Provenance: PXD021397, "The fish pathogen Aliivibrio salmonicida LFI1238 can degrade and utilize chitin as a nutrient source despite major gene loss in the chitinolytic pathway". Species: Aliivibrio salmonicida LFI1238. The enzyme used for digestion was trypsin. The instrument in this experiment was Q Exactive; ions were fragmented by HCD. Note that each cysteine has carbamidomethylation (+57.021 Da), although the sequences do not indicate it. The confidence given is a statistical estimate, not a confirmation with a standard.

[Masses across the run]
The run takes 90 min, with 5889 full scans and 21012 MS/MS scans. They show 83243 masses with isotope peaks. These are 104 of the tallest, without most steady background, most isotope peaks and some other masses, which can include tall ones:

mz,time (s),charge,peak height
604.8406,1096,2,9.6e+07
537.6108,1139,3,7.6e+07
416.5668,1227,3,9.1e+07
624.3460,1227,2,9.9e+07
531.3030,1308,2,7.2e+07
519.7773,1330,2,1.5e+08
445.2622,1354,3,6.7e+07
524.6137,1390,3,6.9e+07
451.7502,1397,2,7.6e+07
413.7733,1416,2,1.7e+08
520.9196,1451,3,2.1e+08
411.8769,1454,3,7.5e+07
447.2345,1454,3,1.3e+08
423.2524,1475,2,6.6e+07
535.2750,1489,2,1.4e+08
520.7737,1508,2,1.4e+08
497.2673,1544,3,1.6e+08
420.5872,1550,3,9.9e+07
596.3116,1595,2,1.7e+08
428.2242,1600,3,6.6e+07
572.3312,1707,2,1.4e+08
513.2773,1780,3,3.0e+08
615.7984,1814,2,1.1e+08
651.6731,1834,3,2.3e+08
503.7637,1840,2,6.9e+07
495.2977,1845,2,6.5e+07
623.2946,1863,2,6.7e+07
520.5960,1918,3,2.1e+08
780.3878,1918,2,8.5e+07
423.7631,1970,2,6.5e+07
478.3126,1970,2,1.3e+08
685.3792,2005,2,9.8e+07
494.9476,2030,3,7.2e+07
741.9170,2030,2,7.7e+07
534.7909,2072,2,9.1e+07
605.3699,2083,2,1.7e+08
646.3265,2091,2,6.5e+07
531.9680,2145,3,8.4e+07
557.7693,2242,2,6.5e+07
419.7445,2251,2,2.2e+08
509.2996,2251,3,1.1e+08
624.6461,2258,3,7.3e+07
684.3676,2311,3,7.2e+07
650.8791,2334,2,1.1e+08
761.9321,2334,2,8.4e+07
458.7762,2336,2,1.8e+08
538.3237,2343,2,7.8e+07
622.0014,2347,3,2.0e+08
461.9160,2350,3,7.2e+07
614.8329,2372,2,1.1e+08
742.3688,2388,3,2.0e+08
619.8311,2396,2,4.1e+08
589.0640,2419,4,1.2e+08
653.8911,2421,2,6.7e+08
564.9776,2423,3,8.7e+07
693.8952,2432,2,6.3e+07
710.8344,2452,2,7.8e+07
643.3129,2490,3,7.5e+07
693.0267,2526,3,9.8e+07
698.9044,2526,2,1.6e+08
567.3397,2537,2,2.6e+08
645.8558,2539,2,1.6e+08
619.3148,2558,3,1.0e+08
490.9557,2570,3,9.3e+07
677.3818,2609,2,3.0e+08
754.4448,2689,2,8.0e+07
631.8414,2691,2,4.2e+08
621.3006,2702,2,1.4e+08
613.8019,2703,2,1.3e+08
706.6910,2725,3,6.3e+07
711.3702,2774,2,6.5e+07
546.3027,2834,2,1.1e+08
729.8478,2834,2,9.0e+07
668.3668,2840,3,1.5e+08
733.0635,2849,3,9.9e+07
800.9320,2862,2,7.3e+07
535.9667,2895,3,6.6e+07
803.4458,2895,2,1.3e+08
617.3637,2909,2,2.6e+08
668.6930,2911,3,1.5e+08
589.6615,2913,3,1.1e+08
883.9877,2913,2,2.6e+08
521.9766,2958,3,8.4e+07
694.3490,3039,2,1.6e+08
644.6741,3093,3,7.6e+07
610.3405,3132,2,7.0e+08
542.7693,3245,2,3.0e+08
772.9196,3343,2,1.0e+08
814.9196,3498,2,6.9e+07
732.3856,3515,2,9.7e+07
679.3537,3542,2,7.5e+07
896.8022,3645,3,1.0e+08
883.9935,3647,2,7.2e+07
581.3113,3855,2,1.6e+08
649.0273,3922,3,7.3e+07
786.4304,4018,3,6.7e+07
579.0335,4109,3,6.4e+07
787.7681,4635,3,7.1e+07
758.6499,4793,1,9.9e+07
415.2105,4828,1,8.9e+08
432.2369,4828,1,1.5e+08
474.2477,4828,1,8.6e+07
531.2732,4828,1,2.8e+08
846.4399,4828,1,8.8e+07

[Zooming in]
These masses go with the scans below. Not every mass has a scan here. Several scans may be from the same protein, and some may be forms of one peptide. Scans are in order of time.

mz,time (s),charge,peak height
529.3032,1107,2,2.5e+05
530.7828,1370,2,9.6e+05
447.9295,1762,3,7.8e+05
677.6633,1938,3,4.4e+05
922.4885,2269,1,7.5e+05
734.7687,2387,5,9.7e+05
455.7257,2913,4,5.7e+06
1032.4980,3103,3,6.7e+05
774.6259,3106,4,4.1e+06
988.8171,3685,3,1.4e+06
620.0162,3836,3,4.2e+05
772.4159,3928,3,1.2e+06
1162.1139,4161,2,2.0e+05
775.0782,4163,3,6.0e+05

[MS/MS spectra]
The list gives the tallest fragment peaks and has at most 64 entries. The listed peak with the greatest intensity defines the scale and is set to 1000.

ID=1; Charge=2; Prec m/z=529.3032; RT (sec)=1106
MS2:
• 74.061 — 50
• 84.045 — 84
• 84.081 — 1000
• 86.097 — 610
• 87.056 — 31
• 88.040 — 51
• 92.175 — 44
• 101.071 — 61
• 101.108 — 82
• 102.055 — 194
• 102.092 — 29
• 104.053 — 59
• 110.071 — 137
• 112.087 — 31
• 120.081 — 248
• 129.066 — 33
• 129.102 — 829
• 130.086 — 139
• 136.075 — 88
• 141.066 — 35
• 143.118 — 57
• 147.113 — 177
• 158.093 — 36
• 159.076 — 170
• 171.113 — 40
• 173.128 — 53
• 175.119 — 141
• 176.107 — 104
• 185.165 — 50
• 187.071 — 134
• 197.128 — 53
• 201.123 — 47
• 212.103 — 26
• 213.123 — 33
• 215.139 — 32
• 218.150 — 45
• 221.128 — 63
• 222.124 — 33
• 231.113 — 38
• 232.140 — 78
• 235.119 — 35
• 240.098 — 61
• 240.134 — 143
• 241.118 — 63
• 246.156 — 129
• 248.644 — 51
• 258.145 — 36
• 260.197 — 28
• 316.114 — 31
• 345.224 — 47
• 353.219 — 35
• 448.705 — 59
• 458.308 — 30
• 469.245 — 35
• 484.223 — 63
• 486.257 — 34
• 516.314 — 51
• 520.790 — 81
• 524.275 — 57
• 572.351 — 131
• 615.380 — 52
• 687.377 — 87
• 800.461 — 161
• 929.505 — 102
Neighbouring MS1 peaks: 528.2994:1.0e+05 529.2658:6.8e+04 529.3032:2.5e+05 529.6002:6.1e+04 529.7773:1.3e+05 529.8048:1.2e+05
Fragment assignments: 175.119 is y1; 232.140 is y2; 345.224 is y3; 458.308 is y4; 572.351 is y5; 687.377 is y6; 800.461 is y7; 929.505 is y8; 258.145 is b2; 486.257 is b4; 158.093 is y1-NH3; 240.134 is b2-H2O; 241.118 is b2-NH3; 353.219 is b3-H2O; 235.119 is b4-NH3++; 101.108 is a1; 520.790 is precursor-NH3++; 84.045 is imm(E-H2O); 84.081 is imm(K-NH3); 86.097 is imm(L/I); 87.056 is imm(N); 88.040 is imm(D); 102.055 is imm(E); 112.087 is imm(R-NH3)
Rank 1: KEIDNLIGR
P(correct): 99%
Other contenders: none
From: SsrA-binding protein (smpB, B6EKA9)

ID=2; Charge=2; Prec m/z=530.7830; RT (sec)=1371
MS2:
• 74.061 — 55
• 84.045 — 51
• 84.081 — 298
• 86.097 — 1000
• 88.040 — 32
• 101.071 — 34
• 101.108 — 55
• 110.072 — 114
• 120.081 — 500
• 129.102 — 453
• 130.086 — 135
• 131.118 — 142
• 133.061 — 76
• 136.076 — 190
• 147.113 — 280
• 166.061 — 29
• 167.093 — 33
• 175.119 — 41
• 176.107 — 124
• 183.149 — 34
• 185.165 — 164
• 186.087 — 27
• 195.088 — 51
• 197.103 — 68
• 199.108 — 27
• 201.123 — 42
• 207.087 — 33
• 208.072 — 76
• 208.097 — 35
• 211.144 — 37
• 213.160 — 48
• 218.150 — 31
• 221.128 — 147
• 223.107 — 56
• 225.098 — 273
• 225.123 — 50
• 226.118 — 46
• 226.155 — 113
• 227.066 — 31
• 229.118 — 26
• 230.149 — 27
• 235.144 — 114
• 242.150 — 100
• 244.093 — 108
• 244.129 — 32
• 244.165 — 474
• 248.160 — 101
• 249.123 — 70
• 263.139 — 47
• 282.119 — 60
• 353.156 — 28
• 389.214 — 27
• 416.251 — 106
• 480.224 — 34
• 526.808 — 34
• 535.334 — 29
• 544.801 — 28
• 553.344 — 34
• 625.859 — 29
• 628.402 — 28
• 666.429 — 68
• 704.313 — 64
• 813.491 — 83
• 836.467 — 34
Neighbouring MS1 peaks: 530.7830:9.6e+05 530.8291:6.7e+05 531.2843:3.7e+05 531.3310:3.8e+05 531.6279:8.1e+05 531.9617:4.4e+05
Fragment assignments: 147.113 is y1; 244.165 is y2; 836.467 is y8; 225.098 is b2; 282.119 is b3; 353.156 is b4; 704.313 is b7; 129.102 is y1-H2O; 130.086 is y1-NH3; 226.155 is y2-H2O; 207.087 is b2-H2O; 197.103 is a2; 167.093 is internal HG-CO; 183.149 is internal IP-CO; 195.088 is internal HG; 211.144 is internal IP; 84.081 is imm(K-NH3); 86.097 is imm(L/I); 101.108 is imm(K); 110.072 is imm(H); 120.081 is imm(F)
Rank 1: SHGAFGFIPK
P(correct): 99%
Other contenders: none
From: Transcriptional regulator, LuxR response regulator receiver (VSAL_I2824, B6EN90)

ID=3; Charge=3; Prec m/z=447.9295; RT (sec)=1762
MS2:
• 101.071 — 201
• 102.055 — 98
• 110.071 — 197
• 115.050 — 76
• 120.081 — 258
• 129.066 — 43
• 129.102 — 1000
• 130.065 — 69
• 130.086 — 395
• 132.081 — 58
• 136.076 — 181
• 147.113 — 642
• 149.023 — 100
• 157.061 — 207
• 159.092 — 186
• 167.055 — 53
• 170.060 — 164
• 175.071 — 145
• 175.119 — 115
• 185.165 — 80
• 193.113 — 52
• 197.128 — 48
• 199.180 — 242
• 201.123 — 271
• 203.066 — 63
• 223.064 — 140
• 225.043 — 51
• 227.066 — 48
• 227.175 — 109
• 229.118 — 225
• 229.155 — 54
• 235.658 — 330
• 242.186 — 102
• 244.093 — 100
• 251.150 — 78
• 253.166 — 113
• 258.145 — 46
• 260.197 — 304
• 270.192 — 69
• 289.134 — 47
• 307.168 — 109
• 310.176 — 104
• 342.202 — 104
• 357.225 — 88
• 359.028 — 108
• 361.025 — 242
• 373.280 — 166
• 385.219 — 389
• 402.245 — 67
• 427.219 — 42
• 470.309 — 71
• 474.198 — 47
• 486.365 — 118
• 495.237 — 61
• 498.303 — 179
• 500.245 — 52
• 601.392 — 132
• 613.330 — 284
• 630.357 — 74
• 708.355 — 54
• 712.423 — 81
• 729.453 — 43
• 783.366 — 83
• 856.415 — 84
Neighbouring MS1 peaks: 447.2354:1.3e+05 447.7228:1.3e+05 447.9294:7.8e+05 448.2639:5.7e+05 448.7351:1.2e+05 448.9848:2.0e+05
Fragment assignments: 147.113 is y1; 260.197 is y2; 373.280 is y3; 486.365 is y4; 601.392 is y5; 729.453 is y6; 270.192 is b2; 385.219 is b3; 193.113 is b3++; 498.303 is b4; 613.330 is b5; 307.168 is b5++; 856.415 is b7; 129.102 is y1-H2O; 130.086 is y1-NH3; 242.186 is y2-H2O; 712.423 is y6-NH3; 253.166 is b2-NH3; 357.225 is a3; 470.309 is a4; 342.202 is internal DLL; 500.245 is internal RDID; 101.071 is imm(Q)
Rank 1: LRDIDQDLLIK
P(correct): 99%
Other contenders: none
From: PilZ domain-containing protein (VSAL_II0695, B6ERW5)

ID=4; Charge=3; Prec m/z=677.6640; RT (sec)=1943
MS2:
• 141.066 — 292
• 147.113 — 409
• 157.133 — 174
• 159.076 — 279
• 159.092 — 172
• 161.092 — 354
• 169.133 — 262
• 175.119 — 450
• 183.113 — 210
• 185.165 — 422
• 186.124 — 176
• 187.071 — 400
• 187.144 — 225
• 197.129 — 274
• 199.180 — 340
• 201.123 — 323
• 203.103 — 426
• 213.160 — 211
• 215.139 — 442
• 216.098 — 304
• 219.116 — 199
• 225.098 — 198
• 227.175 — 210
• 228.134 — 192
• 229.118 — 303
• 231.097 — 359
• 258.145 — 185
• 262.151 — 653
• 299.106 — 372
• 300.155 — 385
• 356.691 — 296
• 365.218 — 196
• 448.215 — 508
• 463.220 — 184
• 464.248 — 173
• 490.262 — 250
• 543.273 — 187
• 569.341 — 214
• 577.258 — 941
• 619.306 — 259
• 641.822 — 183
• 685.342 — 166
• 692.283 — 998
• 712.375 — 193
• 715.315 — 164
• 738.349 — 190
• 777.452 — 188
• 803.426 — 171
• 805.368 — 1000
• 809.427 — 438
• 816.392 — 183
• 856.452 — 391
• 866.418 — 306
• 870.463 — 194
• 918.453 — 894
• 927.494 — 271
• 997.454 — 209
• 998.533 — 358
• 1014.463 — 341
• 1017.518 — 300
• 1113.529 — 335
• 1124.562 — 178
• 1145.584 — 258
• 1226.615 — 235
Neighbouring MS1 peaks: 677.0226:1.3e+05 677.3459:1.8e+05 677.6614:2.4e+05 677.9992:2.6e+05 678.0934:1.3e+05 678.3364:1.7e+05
Fragment assignments: 175.119 is y1; 262.151 is y2; 448.215 is y4; 577.258 is y5; 692.283 is y6; 805.368 is y7; 918.453 is y8; 1017.518 is y9; 1145.584 is y10; 641.822 is y11++; 685.342 is y12++; 866.418 is y15++; 187.071 is b2; 300.155 is b3; 1014.463 is b9; 1113.529 is b10; 1226.615 is b11; 216.098 is y4-NH3++; 159.076 is a2; 185.165 is internal VI-CO; 187.144 is internal IT-CO; 197.129 is internal IT-H2O; 199.180 is internal II-CO; 201.123 is internal DI-CO; 213.160 is internal VI; 215.139 is internal IT; 225.098 is internal SH; 227.175 is internal II; 228.134 is internal QV; 229.118 is internal DI
Rank 1: ADITNFSHQVIIDEGESR
P(correct): 99%
Other contenders: none
From: Vitamin B12 transporter BtuB (btuB, B6ENT3)
Probably mixed in: RIEAVTGEAALDAIESQQK, charge 3, m/z 677.02; its peaks: 147.113 is y1; 490.262 is y4; 569.341 is b5; 619.306 is y5; 803.426 is y7; 856.452 is b8; 927.494 is b9; 998.533 is b10

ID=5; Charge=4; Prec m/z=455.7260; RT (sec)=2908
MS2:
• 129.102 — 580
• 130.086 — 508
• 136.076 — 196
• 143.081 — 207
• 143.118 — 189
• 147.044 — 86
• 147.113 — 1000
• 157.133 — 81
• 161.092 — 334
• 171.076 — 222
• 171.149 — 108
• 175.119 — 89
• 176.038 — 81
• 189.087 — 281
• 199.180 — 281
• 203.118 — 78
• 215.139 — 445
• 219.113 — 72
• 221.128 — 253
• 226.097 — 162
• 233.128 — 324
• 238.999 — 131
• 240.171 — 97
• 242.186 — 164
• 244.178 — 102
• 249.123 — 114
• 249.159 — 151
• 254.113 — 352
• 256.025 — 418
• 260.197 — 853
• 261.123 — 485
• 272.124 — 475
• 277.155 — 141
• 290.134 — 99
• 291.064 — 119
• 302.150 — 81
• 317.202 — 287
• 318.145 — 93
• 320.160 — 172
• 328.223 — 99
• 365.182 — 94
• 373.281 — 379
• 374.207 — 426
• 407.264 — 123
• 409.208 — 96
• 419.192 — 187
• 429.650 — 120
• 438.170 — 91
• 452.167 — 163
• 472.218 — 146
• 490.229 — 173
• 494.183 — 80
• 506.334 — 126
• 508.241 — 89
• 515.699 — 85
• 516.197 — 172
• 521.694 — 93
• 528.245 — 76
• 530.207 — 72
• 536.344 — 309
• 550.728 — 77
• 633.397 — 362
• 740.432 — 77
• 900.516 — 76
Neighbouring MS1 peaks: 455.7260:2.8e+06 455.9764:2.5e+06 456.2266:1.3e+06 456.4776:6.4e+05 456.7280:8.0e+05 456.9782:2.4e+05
Fragment assignments: nothing assigned
Rank 1: unidentified

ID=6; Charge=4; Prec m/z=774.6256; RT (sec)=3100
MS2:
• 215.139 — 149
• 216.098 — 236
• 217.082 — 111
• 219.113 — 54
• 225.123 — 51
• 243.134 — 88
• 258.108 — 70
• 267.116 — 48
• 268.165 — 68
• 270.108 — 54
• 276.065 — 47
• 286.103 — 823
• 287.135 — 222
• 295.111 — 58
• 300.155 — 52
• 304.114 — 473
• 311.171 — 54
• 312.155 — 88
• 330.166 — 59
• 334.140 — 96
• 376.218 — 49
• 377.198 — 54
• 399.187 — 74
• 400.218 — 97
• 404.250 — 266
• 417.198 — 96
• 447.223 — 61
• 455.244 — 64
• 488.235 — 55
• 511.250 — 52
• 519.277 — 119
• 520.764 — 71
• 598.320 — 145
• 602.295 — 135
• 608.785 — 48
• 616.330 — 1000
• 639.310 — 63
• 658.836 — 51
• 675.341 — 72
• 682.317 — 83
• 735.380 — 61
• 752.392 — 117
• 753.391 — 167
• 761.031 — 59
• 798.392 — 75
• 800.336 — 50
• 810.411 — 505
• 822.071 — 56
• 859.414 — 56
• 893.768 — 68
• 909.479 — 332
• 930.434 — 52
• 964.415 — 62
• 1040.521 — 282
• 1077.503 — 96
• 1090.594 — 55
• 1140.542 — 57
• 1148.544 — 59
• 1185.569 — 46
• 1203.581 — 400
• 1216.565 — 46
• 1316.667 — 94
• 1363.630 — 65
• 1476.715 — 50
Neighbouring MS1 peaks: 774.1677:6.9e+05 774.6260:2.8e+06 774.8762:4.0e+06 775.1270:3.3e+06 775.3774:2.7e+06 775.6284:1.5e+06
Fragment assignments: 1140.542 is y20++; 798.392 is y21+++; 1203.581 is b10; 602.295 is b10++; 1185.569 is b10-H2O
Rank 1: [Gln->pyro-Glu]-QNYKWISNVSFGDLDMNLSYIYTGKR
P(correct): 45%
Other contenders: SSELSQALCDNKIDAFIYMVGHPNGSIK at M+1 (20%)
More than one peptide fits the precursor and some of the fragments.
From: Vitamin B12 transporter BtuB (btuB, B6ENT3), if the peptide is right

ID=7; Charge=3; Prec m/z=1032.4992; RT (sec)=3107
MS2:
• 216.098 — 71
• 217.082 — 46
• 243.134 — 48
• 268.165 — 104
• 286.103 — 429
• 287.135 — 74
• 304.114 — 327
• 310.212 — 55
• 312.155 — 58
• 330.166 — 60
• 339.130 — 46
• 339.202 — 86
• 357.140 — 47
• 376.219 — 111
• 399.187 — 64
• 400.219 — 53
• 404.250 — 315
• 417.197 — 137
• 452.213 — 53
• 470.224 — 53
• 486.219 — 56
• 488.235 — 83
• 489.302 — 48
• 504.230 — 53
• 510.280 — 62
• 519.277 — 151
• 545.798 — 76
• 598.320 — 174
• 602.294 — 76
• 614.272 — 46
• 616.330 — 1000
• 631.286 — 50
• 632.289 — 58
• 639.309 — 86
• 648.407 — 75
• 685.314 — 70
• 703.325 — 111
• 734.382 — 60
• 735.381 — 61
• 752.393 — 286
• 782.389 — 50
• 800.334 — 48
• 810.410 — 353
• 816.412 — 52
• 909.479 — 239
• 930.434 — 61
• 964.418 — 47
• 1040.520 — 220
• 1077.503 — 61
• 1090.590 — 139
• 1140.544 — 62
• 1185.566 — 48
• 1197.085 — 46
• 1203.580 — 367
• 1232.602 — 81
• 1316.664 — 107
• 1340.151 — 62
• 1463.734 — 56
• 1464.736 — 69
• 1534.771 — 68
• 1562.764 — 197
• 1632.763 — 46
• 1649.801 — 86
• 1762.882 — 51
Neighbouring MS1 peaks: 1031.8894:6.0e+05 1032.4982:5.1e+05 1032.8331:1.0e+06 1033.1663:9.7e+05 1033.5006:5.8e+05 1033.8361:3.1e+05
Fragment assignments: 404.250 is y4; 304.114 is b3; 417.197 is b4; 504.230 is b5; 632.289 is b6; 703.325 is b7; 816.412 is b8; 1632.763 is b15; 598.320 is y6-NH3; 735.381 is y7-NH3; 1185.566 is y11-NH3; 286.103 is b3-H2O; 399.187 is b4-H2O; 486.219 is b5-H2O; 614.272 is b6-H2O; 685.314 is b7-H2O; 287.135 is internal SQA; 312.155 is internal SEL-H2O; 330.166 is internal SEL; 400.219 is internal LSQA
Rank 1: SSELSQALCDNKIDAFIYMVGHPNGSIK at M+1
P(correct): 90%
Other contenders: none
From: Exported protein (VSAL_I0356, B6EL36)
Probably mixed in: HTVTEAIPLGAILTLPATGSESNSGSVITQK, charge 3, m/z 1031.55; its peaks: 376.219 is y3; 489.302 is y4; 639.309 is b6; 752.393 is b7; 1090.590 is b11; 1562.764 is y16

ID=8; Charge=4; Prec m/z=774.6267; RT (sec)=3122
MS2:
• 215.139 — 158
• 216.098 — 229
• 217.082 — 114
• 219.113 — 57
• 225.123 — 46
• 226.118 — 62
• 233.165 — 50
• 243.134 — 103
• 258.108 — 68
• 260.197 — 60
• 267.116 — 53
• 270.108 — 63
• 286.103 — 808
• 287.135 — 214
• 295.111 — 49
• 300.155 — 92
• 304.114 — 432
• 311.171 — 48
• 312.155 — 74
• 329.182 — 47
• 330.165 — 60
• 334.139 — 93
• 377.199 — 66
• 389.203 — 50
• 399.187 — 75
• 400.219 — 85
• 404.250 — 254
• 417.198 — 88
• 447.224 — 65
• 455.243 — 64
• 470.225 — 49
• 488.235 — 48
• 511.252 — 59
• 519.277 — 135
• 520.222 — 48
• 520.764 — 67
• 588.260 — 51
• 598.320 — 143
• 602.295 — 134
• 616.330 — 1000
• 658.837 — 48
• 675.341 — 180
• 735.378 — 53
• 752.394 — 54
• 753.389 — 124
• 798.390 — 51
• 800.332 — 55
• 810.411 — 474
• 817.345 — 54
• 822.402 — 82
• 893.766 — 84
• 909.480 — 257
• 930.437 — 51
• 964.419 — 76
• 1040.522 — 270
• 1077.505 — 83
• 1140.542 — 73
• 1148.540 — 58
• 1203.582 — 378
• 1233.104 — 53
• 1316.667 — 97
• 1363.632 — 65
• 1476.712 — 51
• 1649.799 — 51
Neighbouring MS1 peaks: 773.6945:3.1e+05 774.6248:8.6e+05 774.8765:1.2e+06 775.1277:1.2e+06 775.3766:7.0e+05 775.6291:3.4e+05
Fragment assignments: 1140.542 is y20++; 798.390 is y21+++; 1203.582 is b10; 602.295 is b10++
Rank 1: [Gln->pyro-Glu]-QNYKWISNVSFGDLDMNLSYIYTGKR
P(correct): 45%
Other contenders: SSELSQALCDNKIDAFIYMVGHPNGSIK at M+1 (20%)
More than one peptide fits the precursor and some of the fragments.
From: Vitamin B12 transporter BtuB (btuB, B6ENT3), if the peptide is right

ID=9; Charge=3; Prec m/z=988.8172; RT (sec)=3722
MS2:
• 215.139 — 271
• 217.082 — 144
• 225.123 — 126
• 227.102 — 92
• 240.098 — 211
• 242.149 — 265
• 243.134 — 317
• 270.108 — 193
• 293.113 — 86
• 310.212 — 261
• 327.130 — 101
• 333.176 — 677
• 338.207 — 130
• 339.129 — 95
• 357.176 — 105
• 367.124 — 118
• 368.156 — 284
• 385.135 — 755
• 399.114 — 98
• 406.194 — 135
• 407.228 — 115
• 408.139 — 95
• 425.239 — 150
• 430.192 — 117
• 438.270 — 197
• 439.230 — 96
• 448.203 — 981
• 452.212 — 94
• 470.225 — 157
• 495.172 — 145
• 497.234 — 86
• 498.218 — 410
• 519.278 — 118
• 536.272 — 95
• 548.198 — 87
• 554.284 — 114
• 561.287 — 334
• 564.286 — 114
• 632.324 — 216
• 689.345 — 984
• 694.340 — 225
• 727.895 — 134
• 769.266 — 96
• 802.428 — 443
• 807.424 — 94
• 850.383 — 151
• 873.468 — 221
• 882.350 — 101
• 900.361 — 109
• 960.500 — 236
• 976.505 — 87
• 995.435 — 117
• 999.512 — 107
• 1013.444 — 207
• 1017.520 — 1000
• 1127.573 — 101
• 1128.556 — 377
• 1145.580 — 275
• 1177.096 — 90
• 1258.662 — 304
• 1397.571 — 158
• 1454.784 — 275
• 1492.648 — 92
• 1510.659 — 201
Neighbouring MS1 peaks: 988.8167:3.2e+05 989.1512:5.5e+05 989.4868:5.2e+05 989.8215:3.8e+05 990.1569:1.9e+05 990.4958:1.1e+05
Fragment assignments: 333.176 is y3; 243.134 is b2; 850.383 is b7; 1013.444 is b8; 1397.571 is b12; 1510.659 is b13; 430.192 is y4-NH3; 999.512 is y11-NH3; 1127.573 is y12-NH3; 564.286 is y12-NH3++; 225.123 is b2-H2O; 338.207 is b3-H2O; 425.239 is b4-H2O; 554.284 is b5-H2O; 995.435 is b8-H2O; 1492.648 is b13-H2O; 215.139 is a2; 242.149 is internal ALG; 270.108 is internal PGD; 310.212 is internal LPV; 385.135 is internal PGDD; 408.139 is internal EYD; 438.270 is internal PVIQ; 495.172 is internal SEYD; 498.218 is internal PGDDL
Rank 1: ELLSEYDYPGDDLPVIQGSALGALNGEK at M+1
P(correct): 35%
Other contenders: none
From: Elongation factor Tu (tuf, B6ENS0), if the peptide is right

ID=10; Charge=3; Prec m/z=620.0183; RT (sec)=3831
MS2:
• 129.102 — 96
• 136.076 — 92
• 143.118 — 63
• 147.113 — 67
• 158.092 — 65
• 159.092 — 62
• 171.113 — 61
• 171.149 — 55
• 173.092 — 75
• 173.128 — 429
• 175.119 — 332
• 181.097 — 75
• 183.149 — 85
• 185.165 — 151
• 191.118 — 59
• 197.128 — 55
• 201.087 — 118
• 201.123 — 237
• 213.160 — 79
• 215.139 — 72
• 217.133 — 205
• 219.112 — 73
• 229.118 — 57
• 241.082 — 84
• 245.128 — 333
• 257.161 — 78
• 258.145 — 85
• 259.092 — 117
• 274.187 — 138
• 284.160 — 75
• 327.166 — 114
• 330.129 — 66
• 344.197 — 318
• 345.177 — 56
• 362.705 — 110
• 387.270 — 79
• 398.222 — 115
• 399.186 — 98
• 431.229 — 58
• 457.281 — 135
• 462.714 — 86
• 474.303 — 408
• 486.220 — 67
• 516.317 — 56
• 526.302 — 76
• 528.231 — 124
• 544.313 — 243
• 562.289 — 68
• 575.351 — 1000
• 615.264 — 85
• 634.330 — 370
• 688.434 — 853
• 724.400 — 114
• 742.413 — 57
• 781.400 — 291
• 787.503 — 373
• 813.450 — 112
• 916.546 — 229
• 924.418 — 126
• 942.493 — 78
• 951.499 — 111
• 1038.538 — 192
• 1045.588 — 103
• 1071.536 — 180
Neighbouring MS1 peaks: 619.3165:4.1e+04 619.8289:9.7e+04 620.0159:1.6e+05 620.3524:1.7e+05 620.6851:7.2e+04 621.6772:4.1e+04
Fragment assignments: nothing assigned
Rank 1: not identified

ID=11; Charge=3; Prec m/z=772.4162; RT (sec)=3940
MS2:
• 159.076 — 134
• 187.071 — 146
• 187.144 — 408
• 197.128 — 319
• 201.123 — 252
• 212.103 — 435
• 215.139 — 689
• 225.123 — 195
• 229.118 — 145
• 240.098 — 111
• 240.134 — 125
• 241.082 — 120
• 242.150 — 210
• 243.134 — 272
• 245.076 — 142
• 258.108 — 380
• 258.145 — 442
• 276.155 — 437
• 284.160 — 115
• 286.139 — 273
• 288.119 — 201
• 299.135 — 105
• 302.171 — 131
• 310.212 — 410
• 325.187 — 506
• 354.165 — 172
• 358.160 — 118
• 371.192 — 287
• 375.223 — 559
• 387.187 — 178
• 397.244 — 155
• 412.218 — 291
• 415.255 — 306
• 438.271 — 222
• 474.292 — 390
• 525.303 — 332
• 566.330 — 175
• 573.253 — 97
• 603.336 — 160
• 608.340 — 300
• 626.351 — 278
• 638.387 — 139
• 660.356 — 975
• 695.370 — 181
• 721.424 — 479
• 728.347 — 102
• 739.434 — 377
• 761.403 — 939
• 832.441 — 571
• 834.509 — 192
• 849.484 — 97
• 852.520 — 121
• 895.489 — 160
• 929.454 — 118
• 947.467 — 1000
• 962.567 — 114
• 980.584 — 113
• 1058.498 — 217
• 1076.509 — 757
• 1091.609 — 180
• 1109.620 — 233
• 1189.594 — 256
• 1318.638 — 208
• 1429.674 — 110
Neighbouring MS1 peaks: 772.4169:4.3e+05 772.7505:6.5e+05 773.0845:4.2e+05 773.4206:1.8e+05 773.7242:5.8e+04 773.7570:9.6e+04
Fragment assignments: nothing assigned
Rank 1: no confident match

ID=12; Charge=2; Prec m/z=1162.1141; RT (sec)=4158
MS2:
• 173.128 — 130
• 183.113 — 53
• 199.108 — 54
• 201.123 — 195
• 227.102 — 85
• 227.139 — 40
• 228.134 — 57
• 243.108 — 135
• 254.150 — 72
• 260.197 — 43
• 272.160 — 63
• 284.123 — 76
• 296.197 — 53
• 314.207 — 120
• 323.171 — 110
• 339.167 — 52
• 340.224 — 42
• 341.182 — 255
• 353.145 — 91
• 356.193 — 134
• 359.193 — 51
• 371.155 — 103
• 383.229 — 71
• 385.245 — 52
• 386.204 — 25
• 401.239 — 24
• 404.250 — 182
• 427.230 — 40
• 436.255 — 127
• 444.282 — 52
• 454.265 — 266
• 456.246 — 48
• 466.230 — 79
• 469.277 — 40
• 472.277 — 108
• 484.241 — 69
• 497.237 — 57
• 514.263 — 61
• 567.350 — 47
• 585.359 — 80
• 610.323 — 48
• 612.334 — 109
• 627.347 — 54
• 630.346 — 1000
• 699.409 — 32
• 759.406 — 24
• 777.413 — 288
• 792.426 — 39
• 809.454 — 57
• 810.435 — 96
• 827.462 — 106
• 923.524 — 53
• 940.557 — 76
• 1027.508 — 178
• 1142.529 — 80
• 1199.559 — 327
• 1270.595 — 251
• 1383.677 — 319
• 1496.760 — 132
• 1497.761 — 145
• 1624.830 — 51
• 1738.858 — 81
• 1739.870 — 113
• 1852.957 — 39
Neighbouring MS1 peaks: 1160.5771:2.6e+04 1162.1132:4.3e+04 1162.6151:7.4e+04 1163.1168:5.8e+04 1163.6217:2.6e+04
Fragment assignments: 260.197 is y2; 404.250 is y4; 630.346 is y6; 777.413 is y7; 1027.508 is y9; 1142.529 is y10; 1199.559 is y11; 1270.595 is y12; 1383.677 is y13; 1496.760 is y14; 1624.830 is y15; 1738.858 is y16; 201.123 is b2; 314.207 is b3; 401.239 is b4; 472.277 is b5; 585.359 is b6; 699.409 is b7; 827.462 is b8; 612.334 is y6-H2O; 759.406 is y7-H2O; 183.113 is b2-H2O; 296.197 is b3-H2O; 383.229 is b4-H2O; 454.265 is b5-H2O; 567.350 is b6-H2O; 809.454 is b8-H2O; 810.435 is b8-NH3; 923.524 is b9-NH3; 173.128 is a2; 444.282 is a5; 199.108 is internal PE-CO; 227.102 is internal PE; 228.134 is internal LN; 243.108 is internal NQ; 254.150 is internal ISA-H2O; 272.160 is internal ISA; 284.123 is internal PEG; 356.193 is internal LNQ; 371.155 is internal PEGS; 385.245 is internal LISA; 386.204 is internal SALN; 427.230 is internal ALNQ; 469.277 is internal LNQI; 484.241 is internal PEGSI; 1497.761 is y14 isotope; 1739.870 is y16 isotope
Rank 1: SLISALNQILAGDSYFPEGSIK
P(correct): 99%
Other contenders: none
From: Transcriptional regulator, LuxR response regulator receiver (VSAL_I2824, B6EN90)

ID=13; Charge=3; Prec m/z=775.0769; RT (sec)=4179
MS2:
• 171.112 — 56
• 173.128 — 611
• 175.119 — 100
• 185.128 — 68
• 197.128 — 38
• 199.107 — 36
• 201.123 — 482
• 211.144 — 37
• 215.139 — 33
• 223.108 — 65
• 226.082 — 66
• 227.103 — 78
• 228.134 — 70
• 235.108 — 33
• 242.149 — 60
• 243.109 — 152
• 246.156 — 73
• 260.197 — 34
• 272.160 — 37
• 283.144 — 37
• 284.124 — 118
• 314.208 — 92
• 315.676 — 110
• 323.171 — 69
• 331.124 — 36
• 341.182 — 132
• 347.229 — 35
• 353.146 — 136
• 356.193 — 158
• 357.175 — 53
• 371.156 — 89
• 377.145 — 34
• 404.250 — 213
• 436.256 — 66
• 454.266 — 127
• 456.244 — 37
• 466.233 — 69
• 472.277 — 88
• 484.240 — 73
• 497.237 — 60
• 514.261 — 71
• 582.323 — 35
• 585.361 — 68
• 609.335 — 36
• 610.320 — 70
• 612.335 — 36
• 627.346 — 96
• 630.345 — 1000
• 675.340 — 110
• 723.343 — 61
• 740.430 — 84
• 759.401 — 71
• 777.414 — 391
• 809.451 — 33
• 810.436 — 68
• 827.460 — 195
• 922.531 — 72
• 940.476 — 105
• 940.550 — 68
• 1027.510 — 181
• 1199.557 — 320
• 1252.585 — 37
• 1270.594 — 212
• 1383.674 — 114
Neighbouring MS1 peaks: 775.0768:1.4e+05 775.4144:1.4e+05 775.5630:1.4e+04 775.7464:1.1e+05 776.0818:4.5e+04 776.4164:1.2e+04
Same neutral mass as scan 12, at another charge and at about the same time. Shared peaks include that scan's y2, y4, y6, y7, y9, y11, y12 and y13.
Fragment assignments: 260.197 is y2; 347.229 is y3; 404.250 is y4; 630.345 is y6; 315.676 is y6++; 777.414 is y7; 940.476 is y8; 1027.510 is y9; 514.261 is y9++; 1199.557 is y11; 1270.594 is y12; 1383.674 is y13; 201.123 is b2; 314.208 is b3; 472.277 is b5; 585.361 is b6; 827.460 is b8; 940.550 is b9; 612.335 is y6-H2O; 759.401 is y7-H2O; 1252.585 is y12-H2O; 454.266 is b5-H2O; 809.451 is b8-H2O; 810.436 is b8-NH3; 922.531 is b9-H2O; 173.128 is a2; 185.128 is internal AL; 199.107 is internal PE-CO; 227.103 is internal PE; 228.134 is internal LN; 242.149 is internal QI; 243.109 is internal NQ; 272.160 is internal ISA; 284.124 is internal PEG; 331.124 is internal AGDS; 356.193 is internal LNQ; 357.175 is internal LAGD; 371.156 is internal PEGS; 484.240 is internal PEGSI
Rank 1: SLISALNQILAGDSYFPEGSIK
P(correct): 99%
Other contenders: none
From: Transcriptional regulator, LuxR response regulator receiver (VSAL_I2824, B6EN90)

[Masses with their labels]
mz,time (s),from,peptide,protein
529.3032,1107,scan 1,KEIDNLIGR,smpB
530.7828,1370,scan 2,SHGAFGFIPK,"Transcriptional regulator, LuxR response regulator receiver (B6EN90)"
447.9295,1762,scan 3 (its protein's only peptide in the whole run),LRDIDQDLLIK,PilZ domain-containing protein (B6ERW5) (rests on one peptide)
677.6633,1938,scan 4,ADITNFSHQVIIDEGESR,btuB
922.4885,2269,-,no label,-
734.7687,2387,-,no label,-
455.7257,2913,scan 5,no label,-
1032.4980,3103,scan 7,SSELSQALCDNKIDAFIYMVGHPNGSIK at M+1,Exported protein (B6EL36)
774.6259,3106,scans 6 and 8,[Gln->pyro-Glu]-QNYKWISNVSFGDLDMNLSYIYTGKR (only a guess),"btuB, if the peptide is right"
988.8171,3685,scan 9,ELLSEYDYPGDDLPVIQGSALGALNGEK at M+1 (only a guess),"tuf, if the peptide is right"
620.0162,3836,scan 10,no label,-
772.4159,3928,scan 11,no label,-
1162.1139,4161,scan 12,SLISALNQILAGDSYFPEGSIK,"Transcriptional regulator, LuxR response regulator receiver (B6EN90)"
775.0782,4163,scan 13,SLISALNQILAGDSYFPEGSIK,"Transcriptional regulator, LuxR response regulator receiver (B6EN90)"

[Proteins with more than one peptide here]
- Scans 2, 12 and 13: 2 peptides of Transcriptional regulator, LuxR response regulator receiver (VSAL_I2824, B6EN90). These scans cover residues 99-108 and 114-135 of its 209 residues.